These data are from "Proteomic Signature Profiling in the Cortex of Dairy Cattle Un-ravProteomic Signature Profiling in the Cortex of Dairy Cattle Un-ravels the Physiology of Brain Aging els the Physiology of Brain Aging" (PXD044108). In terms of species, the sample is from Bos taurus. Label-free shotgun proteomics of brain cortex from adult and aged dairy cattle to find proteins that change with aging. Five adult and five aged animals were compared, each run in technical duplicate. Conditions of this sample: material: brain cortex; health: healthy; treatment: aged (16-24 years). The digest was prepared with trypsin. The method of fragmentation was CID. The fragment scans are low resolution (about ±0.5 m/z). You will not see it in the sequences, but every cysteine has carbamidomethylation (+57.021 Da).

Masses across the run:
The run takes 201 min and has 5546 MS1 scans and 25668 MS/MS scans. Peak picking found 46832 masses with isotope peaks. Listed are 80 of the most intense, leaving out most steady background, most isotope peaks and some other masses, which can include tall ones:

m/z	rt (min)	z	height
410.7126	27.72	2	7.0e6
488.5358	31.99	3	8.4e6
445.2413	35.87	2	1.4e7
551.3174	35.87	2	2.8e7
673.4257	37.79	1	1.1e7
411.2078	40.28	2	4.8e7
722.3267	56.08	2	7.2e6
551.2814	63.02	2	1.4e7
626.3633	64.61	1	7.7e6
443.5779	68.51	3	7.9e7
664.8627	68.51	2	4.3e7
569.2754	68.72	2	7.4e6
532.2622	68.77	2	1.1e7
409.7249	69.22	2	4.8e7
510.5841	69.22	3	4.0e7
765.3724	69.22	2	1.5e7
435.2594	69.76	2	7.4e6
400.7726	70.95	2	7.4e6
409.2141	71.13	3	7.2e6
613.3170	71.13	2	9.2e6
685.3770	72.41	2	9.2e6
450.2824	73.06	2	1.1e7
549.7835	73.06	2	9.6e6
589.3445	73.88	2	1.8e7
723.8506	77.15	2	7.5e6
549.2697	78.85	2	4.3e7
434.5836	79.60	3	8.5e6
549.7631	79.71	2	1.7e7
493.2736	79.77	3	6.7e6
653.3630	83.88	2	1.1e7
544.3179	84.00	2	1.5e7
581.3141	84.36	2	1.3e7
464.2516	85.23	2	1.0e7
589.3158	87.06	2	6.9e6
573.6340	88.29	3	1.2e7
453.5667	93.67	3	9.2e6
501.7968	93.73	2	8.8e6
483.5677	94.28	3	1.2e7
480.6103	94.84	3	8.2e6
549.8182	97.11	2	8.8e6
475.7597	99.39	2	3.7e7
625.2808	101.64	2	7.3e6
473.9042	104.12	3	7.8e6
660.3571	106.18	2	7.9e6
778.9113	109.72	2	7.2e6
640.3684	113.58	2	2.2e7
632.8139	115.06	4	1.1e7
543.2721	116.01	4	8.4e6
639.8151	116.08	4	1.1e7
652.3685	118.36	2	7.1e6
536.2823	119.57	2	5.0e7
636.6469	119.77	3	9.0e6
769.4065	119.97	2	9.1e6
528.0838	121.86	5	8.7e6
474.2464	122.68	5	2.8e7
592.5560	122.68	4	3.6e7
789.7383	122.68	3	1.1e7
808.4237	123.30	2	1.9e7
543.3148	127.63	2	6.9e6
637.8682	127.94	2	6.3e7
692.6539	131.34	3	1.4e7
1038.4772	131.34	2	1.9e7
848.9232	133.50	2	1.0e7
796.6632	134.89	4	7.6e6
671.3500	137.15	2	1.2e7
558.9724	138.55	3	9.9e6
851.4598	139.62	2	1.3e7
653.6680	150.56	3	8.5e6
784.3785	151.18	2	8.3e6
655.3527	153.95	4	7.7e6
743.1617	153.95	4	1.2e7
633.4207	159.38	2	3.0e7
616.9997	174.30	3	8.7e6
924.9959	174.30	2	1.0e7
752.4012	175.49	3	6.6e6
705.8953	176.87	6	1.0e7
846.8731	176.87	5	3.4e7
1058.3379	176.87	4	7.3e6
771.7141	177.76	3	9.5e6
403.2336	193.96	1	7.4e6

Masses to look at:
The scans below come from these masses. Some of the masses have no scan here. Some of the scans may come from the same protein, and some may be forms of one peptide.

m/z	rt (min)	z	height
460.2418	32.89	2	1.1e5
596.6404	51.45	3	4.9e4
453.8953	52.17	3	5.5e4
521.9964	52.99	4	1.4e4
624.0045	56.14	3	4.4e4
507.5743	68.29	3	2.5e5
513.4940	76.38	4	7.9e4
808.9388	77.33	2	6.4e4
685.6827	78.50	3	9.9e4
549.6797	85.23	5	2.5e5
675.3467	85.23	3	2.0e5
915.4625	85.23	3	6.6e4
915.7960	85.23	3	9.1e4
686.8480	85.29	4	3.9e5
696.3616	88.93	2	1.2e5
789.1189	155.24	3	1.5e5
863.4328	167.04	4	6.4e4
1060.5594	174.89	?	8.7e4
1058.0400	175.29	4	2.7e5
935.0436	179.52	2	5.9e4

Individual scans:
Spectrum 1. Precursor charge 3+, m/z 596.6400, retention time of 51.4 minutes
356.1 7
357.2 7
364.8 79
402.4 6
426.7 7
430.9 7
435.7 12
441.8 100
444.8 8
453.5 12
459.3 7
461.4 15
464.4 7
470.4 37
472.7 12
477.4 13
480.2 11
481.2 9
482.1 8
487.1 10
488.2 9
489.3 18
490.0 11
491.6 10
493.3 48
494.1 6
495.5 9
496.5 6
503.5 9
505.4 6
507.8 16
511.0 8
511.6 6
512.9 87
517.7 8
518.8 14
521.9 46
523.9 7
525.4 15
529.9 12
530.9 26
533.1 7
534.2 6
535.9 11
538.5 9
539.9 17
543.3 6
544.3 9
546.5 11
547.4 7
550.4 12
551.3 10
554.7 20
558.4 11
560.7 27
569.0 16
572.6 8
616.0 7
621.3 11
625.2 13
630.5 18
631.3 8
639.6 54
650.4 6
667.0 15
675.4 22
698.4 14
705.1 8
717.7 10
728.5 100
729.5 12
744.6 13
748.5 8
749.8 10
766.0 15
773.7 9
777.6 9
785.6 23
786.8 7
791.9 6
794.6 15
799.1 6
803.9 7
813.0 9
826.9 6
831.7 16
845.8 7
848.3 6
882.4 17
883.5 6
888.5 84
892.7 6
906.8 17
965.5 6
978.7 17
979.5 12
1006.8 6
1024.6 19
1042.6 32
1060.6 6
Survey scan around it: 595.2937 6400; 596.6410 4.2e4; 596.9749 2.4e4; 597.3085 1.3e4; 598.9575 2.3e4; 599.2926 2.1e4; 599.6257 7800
Peaks accounted for:
477.4  y5
728.5  y8 +PGP
364.8  y8^2
785.6  y9 +G
441.8  y10^2 +P
470.4  y11^2 +G
639.6  y15^2
717.7  y16^2 +R
766.0  y17^2 +P
794.6  y18^2 +G
1060.6  b12
530.9  b12^2
459.3  y5-18
521.9  b12-18^2
729.5  y8 13C
786.8  y9 13C
Putative IDs:
- EAGPRPPGSGPGPGPTTGAK | very strong, 99%
Protein: Bassoon presynaptic cytomatrix protein (BSN, E1BMN9)

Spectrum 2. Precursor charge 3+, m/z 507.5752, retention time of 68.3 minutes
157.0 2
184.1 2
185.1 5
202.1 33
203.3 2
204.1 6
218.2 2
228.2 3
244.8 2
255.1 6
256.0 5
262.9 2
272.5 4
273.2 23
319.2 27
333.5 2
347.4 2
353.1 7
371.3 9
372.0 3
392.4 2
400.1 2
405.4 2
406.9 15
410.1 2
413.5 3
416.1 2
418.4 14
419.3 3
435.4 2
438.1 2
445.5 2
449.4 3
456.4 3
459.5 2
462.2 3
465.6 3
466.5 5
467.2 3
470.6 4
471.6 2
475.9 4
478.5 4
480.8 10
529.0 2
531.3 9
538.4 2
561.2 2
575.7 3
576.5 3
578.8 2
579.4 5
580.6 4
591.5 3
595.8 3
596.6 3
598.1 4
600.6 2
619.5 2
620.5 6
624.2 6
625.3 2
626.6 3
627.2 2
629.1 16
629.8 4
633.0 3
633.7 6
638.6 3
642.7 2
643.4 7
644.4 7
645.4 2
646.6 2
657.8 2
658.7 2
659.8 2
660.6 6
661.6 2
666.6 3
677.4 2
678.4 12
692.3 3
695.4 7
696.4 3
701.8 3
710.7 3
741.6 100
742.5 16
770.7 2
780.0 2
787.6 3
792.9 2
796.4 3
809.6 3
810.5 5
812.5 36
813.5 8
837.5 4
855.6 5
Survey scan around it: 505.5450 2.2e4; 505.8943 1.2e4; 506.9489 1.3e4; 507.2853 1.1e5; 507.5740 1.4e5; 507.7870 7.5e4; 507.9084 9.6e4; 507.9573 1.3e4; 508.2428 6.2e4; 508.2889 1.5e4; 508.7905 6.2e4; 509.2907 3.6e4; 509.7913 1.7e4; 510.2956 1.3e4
Peaks accounted for:
185.1  b2 +LA
741.6  b8
319.2  b7-18^2 or b7-17^2
371.3  b4 or b8^2
742.5  b8 13C
Putative IDs:
- LAVSGEPSPCSSSSR | very weak, 30%
Protein: Heat shock 70 kDa protein 14 (HSPA14, G3MY73), if the peptide is right

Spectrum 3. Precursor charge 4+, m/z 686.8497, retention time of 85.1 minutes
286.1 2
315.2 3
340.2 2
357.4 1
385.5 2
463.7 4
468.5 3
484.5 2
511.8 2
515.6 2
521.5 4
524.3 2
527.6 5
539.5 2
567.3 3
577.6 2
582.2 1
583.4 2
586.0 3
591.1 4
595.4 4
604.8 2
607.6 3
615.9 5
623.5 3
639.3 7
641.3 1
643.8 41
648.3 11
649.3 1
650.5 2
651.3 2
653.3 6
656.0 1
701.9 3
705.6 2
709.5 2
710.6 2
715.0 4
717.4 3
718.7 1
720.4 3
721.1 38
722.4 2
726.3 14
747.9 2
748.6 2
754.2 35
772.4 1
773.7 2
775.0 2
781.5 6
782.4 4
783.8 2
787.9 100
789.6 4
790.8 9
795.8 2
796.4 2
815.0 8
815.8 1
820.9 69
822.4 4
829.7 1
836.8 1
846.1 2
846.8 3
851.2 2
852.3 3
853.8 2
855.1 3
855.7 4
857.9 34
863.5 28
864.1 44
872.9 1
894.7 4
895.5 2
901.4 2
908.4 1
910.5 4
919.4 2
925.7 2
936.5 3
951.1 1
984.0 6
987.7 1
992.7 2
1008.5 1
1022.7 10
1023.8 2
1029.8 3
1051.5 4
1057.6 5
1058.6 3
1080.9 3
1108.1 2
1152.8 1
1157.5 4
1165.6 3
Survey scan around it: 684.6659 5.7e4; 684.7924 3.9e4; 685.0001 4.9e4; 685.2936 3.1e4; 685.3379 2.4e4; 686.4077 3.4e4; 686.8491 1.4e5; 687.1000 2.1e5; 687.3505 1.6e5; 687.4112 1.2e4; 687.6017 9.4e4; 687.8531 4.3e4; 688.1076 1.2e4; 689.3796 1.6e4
Peaks accounted for:
717.4  y7
1022.7  y10 +PHA
726.3  y14^2
790.8  y15^2 +E
855.1  y16^2 +E
721.1  y20^3
754.2  y21^3 +V
787.9  y22^3 +T
863.5  y24^3 +EV
286.1  b3 +GVE
1165.6  b11
648.3  b12^2 +E
567.3  b6-18
1023.8  y10 13C
Putative IDs:
- GVEVTVGHEQEEGGKWPHAGTAEVIK | very strong, 99%
Protein: Glutamine amidotransferase class 1 domain containing 3 (GATD3, F6Q0E0)

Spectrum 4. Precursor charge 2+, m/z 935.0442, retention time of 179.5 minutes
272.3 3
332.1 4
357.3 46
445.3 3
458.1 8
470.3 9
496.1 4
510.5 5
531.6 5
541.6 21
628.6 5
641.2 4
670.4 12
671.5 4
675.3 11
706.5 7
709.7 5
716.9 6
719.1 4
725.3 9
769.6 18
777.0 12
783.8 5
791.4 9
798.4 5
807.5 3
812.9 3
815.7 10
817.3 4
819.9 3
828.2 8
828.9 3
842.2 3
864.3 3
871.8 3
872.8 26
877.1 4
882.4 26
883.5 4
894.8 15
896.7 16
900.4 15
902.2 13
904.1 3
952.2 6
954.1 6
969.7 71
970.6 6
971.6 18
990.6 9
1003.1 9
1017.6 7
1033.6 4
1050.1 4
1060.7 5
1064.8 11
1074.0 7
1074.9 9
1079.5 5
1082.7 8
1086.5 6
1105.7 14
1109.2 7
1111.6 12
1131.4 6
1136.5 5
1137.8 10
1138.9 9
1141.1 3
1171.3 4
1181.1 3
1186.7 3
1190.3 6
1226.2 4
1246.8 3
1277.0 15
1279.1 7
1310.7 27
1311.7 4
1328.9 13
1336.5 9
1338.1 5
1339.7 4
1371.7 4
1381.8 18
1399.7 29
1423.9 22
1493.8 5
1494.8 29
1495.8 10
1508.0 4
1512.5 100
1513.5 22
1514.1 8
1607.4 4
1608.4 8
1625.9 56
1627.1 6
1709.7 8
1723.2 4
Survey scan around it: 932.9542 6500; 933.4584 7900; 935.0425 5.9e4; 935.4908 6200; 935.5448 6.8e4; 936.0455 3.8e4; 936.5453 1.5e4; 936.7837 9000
Peaks accounted for:
357.3  y3 +LPK
470.3  y4 +I
541.6  y5 +A
670.4  y6 +E
969.7  y8 +WL
1082.7  y9 +I
1423.9  y12 +LDL
900.4  b9
1086.5  b10 +W
1328.9  b12 +LE
1399.7  b13 +A
1512.5  b14 +I
1625.9  b15 +L
1723.2  b16 +P
1064.8  y9-18
882.4  b9-18
1381.8  b13-18
1494.8  b14-18
1310.7  y11 or b12-18
671.5  y6 13C
883.5  b9-18 13C
970.6  y8 13C
1495.8  b14-18 13C
1513.5  b14 13C
1627.1  b15 13C
Putative IDs:
- SASSLLDLIWLEAILPK | very strong, 99%
Protein: NADH-ubiquinone oxidoreductase chain 5 (MT-ND5, P03920)

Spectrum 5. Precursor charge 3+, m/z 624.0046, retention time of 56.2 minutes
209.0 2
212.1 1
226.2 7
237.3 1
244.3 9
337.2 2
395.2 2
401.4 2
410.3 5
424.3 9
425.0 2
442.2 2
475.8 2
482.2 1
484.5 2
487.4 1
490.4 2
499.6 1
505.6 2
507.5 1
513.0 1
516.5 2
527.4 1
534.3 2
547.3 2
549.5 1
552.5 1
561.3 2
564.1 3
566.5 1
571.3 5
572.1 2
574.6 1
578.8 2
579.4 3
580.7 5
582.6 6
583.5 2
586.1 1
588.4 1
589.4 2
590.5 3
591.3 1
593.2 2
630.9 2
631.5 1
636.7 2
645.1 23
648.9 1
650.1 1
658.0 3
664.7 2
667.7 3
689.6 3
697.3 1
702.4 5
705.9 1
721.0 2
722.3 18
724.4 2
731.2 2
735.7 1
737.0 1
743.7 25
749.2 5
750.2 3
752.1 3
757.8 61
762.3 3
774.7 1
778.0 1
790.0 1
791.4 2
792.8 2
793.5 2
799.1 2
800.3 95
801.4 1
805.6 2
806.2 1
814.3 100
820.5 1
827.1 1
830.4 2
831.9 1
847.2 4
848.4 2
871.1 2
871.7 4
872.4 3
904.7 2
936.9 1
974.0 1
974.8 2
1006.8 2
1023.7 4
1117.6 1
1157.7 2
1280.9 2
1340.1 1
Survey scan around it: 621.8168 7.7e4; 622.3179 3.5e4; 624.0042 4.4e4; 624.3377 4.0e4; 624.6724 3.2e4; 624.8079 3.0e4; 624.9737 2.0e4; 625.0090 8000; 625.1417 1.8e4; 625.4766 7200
Peaks accounted for:
244.3  y2 +PK
582.6  y6
1023.7  y10
752.1  y14^2
424.3  b8^2
645.1  b12^2
722.3  b14^2 +PG
757.8  b15^2 +A
814.3  b16^2 +L
226.2  y2-18
410.3  y4-18
583.5  y6 13C
Putative IDs:
- GGPRPRPEPSQEPGALPK | very strong, 98%
Protein: Bassoon presynaptic cytomatrix protein (BSN, E1BMN9)

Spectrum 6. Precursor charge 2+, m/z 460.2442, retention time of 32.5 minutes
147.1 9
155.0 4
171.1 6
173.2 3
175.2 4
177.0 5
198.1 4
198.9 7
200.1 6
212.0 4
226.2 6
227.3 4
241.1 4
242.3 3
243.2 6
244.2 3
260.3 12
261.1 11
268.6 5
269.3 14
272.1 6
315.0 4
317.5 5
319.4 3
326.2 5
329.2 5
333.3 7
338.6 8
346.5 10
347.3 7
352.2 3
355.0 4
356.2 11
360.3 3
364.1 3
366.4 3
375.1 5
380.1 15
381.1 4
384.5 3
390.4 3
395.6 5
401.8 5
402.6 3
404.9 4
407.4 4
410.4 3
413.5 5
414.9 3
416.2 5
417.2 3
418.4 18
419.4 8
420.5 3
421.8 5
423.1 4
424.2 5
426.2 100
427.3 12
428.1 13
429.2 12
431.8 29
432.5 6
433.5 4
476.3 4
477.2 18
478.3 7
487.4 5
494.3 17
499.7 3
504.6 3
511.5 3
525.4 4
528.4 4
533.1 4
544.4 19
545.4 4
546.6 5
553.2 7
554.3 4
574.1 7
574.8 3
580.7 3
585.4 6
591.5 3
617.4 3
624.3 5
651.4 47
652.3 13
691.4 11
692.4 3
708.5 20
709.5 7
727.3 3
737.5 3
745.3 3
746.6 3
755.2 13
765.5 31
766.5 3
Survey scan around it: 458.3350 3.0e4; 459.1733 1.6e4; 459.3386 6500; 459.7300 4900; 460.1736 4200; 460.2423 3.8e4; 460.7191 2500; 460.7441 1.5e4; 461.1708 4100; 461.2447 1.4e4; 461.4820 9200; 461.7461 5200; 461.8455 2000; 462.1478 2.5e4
Peaks accounted for:
175.2  y1 +R
329.2  y3 +GP
426.2  y4 +P
651.4  y6 +PQ
708.5  y7 +G
765.5  y8 +G
431.8  y9^2 +P
269.3  b4
494.3  b6 +PQ
745.3  b9 +PGP
691.4  y7-17
476.3  b6-18
427.3  y4 13C
652.3  y6 13C
692.4  y7-17 13C
709.5  y7 13C
766.5  y8 13C
Putative IDs:
- GPGGPQPGPR | very strong, 99%
Protein: Bassoon presynaptic cytomatrix protein (BSN, E1BMN9)

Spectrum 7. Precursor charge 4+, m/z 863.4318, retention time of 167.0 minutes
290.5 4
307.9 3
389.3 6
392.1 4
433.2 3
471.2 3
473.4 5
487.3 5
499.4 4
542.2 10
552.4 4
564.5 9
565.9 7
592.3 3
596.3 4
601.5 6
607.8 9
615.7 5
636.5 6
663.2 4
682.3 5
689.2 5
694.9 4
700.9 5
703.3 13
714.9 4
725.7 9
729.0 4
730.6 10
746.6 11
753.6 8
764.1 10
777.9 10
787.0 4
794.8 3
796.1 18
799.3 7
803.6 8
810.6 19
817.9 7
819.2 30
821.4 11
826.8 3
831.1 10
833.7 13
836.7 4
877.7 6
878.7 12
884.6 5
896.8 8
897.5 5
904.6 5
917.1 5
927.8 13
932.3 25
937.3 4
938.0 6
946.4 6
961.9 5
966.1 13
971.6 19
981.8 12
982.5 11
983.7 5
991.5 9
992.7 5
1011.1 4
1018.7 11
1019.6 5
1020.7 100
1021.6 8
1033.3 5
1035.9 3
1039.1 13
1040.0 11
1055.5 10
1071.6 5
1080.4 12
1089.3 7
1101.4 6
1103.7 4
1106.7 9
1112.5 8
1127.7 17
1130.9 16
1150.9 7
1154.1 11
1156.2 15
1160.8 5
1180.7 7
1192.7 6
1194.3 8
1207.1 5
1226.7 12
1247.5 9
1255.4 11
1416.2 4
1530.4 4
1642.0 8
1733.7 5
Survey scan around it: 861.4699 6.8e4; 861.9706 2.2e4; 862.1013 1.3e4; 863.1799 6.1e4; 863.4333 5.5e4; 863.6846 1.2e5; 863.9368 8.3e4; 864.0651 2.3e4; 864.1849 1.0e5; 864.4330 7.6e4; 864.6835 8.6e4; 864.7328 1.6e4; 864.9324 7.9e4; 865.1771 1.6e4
Peaks accounted for:
389.3  y6^2
682.3  y11^2
746.6  y12^2 +Q
796.1  y13^2 +V
896.8  y15^2 +NS
981.8  y17^2 +AV
1039.1  y18^2 +D
1226.7  y21^2 +FEV
1255.4  y22^2 +G
1530.4  y27^2
1020.7  y27^3
703.3  y5-17
1112.5  y9-17
1127.7  b11-18
Putative IDs:
- AATFPLQVLGFEVDAVNSVQFSNHTGYSHWK via the M+1 peak | very weak, 25%
- AATFPLQVLGFEVDAVN[Deamidated]SVQFSNHTGYSHWK | very weak, 20%
- AATFPLQVLGFEVDAVNSVQ[Deamidated]FSNHTGYSHWK | very weak, 20%
- AATFPLQVLGFEVDAVNSVQFSN[Deamidated]HTGYSHWK | very weak, 15%
Protein: Pyridoxal kinase (PDXK, Q0II59)

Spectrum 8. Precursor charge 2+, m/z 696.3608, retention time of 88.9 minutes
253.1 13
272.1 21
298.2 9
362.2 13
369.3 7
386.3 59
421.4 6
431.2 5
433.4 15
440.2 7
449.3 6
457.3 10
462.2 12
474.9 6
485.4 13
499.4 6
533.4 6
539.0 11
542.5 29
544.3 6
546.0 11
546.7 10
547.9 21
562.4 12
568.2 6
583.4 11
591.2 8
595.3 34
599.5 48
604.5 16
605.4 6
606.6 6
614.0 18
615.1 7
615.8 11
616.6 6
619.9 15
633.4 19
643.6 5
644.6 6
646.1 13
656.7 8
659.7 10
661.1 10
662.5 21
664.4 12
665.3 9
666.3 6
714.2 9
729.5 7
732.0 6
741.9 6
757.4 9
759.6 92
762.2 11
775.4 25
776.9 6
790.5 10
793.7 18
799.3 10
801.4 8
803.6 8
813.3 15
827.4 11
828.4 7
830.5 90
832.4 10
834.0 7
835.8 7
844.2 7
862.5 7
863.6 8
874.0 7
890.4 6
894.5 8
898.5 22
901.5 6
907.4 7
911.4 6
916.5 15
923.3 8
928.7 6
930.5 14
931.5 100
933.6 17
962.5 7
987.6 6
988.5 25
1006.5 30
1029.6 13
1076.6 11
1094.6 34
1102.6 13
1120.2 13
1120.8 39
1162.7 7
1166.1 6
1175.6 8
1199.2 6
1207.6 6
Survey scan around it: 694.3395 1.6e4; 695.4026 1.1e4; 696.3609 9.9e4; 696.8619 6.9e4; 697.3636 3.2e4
Peaks accounted for:
272.1  y2 +PR
386.3  y3 +N
485.4  y4 +V
542.5  y5 +G
599.5  y6 +G
759.6  y7 +C
830.5  y8 +A
931.5  y9 +T
1094.6  y10 +Y
547.9  y10^2
1207.6  y11 +L
604.5  y11^2
298.2  b3 +LAL
562.4  b5 +YT
633.4  b6 +A
1006.5  b10
1120.8  b11 +N
369.3  y3-17
1076.6  y10-18
775.4  b7-18
832.4  b8-18
988.5  b10-18
1102.6  b11-18
433.4  a4
Putative IDs:
- LALYTACGGVNPR | very strong, 99%
Protein: Malic enzyme (ME3, A0AAA9TYB8)

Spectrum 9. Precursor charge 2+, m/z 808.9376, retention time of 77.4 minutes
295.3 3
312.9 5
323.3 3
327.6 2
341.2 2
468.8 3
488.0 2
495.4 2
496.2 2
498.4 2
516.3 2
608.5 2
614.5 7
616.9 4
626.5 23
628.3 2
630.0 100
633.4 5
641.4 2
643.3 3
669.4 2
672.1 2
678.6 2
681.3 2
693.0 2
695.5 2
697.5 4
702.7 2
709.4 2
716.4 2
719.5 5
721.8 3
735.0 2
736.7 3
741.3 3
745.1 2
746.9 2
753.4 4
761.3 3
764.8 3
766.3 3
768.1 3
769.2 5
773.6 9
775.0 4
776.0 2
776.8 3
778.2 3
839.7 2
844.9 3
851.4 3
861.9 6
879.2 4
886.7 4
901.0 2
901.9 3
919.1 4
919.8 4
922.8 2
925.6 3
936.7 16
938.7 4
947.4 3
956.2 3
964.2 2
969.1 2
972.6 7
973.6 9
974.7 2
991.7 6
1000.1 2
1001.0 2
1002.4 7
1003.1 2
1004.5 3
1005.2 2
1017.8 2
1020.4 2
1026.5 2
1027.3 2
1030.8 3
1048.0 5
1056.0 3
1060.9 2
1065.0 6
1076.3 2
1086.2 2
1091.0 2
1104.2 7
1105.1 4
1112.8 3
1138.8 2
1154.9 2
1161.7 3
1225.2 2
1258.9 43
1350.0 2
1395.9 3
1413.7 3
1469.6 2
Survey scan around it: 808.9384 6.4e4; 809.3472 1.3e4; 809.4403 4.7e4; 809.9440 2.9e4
Peaks accounted for:
626.5  y6
697.5  y7 +A
936.7  y10 +PAA
1161.7  y13 +GPA
1258.9  y14 +P
630.0  y14^2
773.6  y17^2 +TSV
991.7  b12
608.5  y6-18
495.4  b6-18
973.6  b12-18
1395.9  b16-18
974.7  b12-18 13C
Putative IDs:
- ATSVPGPAPAAAPPEVGK | very strong, 99%
Protein: Bassoon presynaptic cytomatrix protein (BSN, E1BMN9)

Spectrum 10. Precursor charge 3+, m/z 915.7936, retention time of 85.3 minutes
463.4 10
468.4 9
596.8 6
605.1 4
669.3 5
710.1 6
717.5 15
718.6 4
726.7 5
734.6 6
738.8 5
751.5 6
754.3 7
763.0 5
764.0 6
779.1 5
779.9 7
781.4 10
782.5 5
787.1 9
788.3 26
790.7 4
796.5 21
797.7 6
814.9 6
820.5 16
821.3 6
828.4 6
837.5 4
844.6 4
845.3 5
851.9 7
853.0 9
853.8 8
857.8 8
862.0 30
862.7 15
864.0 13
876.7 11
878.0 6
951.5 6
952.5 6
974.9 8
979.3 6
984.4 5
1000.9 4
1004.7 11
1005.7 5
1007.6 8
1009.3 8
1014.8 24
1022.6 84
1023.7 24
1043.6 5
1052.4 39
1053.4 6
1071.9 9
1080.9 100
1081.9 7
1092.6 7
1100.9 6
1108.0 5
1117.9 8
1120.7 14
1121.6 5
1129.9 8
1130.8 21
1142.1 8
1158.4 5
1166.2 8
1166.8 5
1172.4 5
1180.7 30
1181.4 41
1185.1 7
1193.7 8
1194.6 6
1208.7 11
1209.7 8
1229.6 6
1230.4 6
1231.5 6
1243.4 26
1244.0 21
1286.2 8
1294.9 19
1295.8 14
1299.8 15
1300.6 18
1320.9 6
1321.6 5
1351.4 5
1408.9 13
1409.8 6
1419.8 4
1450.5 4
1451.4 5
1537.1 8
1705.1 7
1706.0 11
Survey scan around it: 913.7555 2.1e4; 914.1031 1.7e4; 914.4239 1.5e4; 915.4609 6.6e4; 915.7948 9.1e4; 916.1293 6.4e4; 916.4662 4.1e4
Peaks accounted for:
717.5  y7
788.3  y8 +A
463.4  y9^2 +H
1022.6  y10 +P
1208.7  y11 +W
1052.4  y19^2
1080.9  y20^2 +G
1130.8  y21^2 +V
1181.4  y22^2 +T
864.0  y24^3 +EV
862.0  b16^2
1129.9  b22^2
796.5  b23^3 +E
1244.0  b24^2 +V
1300.6  b25^2 +I
1004.7  y10-18
781.4  y15-18^2
468.4  b5-18
1120.7  b22-18^2
718.6  y7 13C
1005.7  y10-18 13C
1023.7  y10 13C
1209.7  y11 13C
Putative IDs:
- GVEVTVGHEQ[Deamidated]EEGGKWPHAGTAEVIK | moderate, 65%
- GVEVTVGHEQEEGGKWPHAGTAEVIK via the M+1 peak | very weak, 20%
A deamidated peptide is hard to tell from a heavier isotope of the unmodified one.
Protein: Glutamine amidotransferase class 1 domain containing 3 (GATD3, F6Q0E0), if the peptide is right

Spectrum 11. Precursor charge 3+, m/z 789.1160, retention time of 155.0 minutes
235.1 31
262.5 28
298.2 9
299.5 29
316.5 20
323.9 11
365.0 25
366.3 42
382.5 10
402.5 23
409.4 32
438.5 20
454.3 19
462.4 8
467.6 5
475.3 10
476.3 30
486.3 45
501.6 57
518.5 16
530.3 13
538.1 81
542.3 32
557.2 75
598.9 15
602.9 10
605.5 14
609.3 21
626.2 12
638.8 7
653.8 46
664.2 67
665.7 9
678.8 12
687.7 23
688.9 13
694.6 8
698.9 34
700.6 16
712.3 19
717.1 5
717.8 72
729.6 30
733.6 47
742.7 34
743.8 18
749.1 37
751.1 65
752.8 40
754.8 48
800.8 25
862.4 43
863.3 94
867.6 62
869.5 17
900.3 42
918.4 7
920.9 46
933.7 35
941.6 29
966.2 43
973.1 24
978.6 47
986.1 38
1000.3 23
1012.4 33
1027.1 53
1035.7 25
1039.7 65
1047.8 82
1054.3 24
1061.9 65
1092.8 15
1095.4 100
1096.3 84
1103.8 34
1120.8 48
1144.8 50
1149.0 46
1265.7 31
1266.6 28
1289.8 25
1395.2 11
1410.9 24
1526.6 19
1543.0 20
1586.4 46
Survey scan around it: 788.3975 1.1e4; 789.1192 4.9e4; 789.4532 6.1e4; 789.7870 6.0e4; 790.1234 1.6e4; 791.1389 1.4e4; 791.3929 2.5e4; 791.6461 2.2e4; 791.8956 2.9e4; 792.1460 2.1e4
Peaks accounted for: -
Putative IDs: no confident match

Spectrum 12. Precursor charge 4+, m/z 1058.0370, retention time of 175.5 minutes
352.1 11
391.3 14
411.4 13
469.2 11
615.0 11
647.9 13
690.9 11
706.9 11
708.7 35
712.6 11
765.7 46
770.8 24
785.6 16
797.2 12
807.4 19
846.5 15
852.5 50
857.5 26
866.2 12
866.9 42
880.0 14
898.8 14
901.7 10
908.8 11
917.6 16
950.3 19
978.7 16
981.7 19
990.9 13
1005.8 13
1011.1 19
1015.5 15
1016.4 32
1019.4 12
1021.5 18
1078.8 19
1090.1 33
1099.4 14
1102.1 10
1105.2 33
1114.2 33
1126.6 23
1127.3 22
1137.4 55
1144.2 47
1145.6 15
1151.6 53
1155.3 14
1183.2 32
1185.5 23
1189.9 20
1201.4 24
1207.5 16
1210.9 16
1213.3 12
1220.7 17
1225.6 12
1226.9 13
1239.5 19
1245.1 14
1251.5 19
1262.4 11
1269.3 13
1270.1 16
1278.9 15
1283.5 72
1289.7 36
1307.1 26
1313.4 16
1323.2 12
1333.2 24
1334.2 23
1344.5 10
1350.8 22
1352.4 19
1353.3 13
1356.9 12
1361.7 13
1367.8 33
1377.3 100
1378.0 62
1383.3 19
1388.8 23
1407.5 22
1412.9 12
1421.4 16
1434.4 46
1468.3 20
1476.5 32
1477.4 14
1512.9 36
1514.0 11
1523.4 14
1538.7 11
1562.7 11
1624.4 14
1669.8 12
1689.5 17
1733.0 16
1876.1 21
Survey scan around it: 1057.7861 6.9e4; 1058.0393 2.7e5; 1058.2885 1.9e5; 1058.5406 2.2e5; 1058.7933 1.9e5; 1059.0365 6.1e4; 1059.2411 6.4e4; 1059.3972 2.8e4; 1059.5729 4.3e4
Peaks accounted for:
411.4  y3 +VHR
708.7  y6 +PSI
765.7  y7 +G
852.5  y8 +S
981.7  y9 +E
1388.8  y12 +EYD
1733.0  y15 +SKQ[Deamidated]
807.4  y20^3
1378.0  y23^2 +STF
1434.4  y24^2 +L
978.7  b9
1356.9  b24^2
1421.4  b25^2 +Q[Deamidated]
1307.1  b35^3
1689.5  b29^2 or y30-18^2
Putative IDs:
- KYSVWIGGSILASLSTFQQMWISKQ[Deamidated]EYDESGPSIVHR | weak, 55%
- KYSVWIGGSILASLSTFQQMWISKQEYDESGPSIVHR via the M+1 peak | very weak, 35%
- KYSVWIGGSILASLSTFQ[Deamidated]QMWISKQEYDESGPSIVHR | very weak, 5%
Protein: Actin, cytoplasmic 2 (ACTG1, P63258) (or a close relative)

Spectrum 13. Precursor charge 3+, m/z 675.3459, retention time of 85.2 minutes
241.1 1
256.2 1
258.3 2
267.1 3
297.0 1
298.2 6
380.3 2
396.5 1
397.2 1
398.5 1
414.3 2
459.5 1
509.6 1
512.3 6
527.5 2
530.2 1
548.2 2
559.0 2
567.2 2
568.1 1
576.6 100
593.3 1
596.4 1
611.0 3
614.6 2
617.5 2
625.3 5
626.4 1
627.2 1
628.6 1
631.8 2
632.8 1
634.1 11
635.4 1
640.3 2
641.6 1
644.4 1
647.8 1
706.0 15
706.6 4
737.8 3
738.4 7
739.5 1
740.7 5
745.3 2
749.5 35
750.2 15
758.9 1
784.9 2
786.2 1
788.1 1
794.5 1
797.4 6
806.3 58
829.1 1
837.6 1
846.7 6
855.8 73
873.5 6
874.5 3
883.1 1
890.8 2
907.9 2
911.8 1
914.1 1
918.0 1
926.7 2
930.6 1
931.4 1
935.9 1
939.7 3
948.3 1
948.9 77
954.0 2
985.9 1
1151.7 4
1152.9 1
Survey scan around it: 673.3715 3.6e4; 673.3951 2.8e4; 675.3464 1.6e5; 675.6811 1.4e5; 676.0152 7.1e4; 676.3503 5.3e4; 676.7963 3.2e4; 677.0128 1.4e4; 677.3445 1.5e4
Peaks accounted for: -
Putative IDs: not identified

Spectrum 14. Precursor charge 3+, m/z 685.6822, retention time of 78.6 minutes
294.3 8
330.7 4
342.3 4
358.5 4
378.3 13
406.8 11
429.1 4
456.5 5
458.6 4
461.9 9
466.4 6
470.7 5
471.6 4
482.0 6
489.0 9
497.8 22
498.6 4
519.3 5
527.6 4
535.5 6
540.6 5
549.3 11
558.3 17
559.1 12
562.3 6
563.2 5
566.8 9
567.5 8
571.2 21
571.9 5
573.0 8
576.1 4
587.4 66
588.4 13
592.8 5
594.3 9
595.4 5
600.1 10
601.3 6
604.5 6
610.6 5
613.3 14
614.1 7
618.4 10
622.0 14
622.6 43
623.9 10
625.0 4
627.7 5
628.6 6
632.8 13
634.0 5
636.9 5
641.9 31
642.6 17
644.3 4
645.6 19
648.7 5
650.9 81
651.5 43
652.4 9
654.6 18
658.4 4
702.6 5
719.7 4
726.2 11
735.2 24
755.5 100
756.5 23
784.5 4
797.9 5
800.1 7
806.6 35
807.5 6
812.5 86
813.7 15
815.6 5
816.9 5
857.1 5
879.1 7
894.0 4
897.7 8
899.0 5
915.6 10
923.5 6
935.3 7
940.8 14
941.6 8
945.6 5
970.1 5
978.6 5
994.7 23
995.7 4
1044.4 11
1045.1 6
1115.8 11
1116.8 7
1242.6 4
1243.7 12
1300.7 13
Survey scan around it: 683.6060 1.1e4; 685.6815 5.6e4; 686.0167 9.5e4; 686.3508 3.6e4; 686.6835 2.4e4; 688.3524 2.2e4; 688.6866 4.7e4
Peaks accounted for:
587.4  y5
294.3  y5^2
658.4  y6 +A
755.5  y7 +P
378.3  y7^2
812.5  y8 +G
406.8  y8^2
571.2  y11^2 +EAQ
978.6  y19^2
618.4  b6
915.6  b9 +PSL
558.3  b11^2 +EA
1243.7  b12 +Q
622.6  b12^2
1300.7  b13 +G
650.9  b13^2
735.2  b15^2 +PA
601.3  b6-17
784.5  b8-18
613.3  b12-18^2
641.9  b13-18^2
588.4  y5 13C
756.5  y7 13C
813.7  y8 13C
Putative IDs:
- VGSSMRPSLEAQGPAPSVER | very strong, 99%
Protein: Bassoon presynaptic cytomatrix protein (BSN, E1BMN9)

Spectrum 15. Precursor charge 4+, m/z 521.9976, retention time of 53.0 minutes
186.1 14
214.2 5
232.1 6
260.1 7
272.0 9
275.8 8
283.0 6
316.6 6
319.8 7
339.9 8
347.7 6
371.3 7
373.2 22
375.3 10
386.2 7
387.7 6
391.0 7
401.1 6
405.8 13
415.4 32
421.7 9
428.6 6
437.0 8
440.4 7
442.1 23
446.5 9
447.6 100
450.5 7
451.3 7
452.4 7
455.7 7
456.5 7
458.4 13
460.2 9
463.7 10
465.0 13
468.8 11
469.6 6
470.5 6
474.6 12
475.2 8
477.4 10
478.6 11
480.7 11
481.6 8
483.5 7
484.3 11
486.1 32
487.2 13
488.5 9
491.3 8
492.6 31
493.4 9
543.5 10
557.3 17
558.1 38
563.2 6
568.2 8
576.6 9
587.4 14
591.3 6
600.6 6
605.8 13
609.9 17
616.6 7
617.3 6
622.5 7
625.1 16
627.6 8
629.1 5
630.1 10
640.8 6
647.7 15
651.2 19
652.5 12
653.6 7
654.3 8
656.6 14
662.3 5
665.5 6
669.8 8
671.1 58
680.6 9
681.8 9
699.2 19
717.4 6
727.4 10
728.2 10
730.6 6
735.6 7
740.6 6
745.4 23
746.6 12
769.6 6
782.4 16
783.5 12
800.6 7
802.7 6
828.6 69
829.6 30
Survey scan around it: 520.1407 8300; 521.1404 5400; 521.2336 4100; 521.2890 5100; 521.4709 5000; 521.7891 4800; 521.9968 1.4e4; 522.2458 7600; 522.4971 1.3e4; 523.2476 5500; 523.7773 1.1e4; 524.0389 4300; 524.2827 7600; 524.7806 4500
Peaks accounted for:
558.1  y10^2
415.4  y11^3 +E
671.1  y12^2 +P
447.6  y12^3
456.5  b4
745.4  b6 +CE
828.6  b15^2
486.1  y8^2 or b8^2
727.4  b6-18 or y6-17
746.6  b6 13C
Putative IDs:
- LRDACEPESGPEPCGVRR | very strong, 99%
Protein: Bassoon presynaptic cytomatrix protein (BSN, E1BMN9)

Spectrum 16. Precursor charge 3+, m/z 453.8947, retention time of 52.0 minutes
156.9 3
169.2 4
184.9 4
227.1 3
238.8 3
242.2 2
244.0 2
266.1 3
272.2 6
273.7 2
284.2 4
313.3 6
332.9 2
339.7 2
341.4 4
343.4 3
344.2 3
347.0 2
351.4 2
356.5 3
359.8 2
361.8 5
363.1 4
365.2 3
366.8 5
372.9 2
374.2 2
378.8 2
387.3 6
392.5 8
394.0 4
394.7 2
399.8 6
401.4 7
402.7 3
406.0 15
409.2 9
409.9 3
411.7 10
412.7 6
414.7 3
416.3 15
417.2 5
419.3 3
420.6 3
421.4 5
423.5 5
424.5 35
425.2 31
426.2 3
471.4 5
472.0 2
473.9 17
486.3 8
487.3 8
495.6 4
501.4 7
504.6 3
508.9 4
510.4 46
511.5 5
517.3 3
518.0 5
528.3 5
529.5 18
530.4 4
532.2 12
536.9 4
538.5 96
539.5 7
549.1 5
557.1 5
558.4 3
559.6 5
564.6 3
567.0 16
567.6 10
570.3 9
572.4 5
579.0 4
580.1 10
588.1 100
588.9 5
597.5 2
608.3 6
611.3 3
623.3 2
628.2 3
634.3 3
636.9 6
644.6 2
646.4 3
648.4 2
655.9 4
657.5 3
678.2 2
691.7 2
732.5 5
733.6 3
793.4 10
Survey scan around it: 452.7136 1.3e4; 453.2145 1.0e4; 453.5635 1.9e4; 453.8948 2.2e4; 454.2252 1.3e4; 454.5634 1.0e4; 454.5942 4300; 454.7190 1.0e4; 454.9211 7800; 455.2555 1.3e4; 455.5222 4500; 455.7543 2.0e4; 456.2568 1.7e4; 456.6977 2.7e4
Peaks accounted for:
409.2  y3 +PHR
538.5  y4 +E
793.4  y7 +PGT
510.4  y9^2 +PE
406.0  y11^3 +PV
425.2  y12^3 +G
411.7  b9^2
539.5  y4 13C
Putative IDs:
- SGPVPEPGTEPHR | very strong, 99%
Protein: Bassoon presynaptic cytomatrix protein (BSN, E1BMN9)

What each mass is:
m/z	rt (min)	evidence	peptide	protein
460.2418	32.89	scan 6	GPGGPQPGPR	BSN
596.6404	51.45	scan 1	EAGPRPPGSGPGPGPTTGAK	BSN
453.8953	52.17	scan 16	SGPVPEPGTEPHR	BSN
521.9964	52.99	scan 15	LRDACEPESGPEPCGVRR	BSN
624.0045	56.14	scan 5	GGPRPRPEPSQEPGALPK	BSN
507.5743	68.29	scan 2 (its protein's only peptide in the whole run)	LAVSGEPSPCSSSSR (only a guess)	HSPA14, if the peptide is right (rests on one peptide)
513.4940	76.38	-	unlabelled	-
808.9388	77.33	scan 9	ATSVPGPAPAAAPPEVGK	BSN
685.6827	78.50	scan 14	VGSSMRPSLEAQGPAPSVER	BSN
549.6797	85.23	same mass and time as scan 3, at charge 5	GVEVTVGHEQEEGGKWPHAGTAEVIK	GATD3
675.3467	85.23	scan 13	unlabelled	-
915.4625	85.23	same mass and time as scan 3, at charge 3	GVEVTVGHEQEEGGKWPHAGTAEVIK	GATD3
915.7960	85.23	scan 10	GVEVTVGHEQ[Deamidated]EEGGKWPHAGTAEVIK (uncertain)	GATD3, if the peptide is right
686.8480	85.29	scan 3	GVEVTVGHEQEEGGKWPHAGTAEVIK	GATD3
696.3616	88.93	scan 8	LALYTACGGVNPR	ME3
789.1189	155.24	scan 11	unlabelled	-
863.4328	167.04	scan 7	AATFPLQVLGFEVDAVNSVQFSNHTGYSHWK via the M+1 peak (modification uncertain)	PDXK
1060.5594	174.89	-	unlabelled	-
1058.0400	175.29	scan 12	KYSVWIGGSILASLSTFQQMWISKQ[Deamidated]EYDESGPSIVHR (modification uncertain)	ACTG1 (or a close relative)
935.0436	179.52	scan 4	SASSLLDLIWLEAILPK	MT-ND5

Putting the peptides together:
- Scans 1, 5, 6, 9, 14, 15 and 16: 7 peptides of Bassoon presynaptic cytomatrix protein (BSN, E1BMN9). These scans cover residues 260-269, 276-293, 386-405, 720-739, 865-882, 1821-1833 and 2547-2564 of its 3914 residues.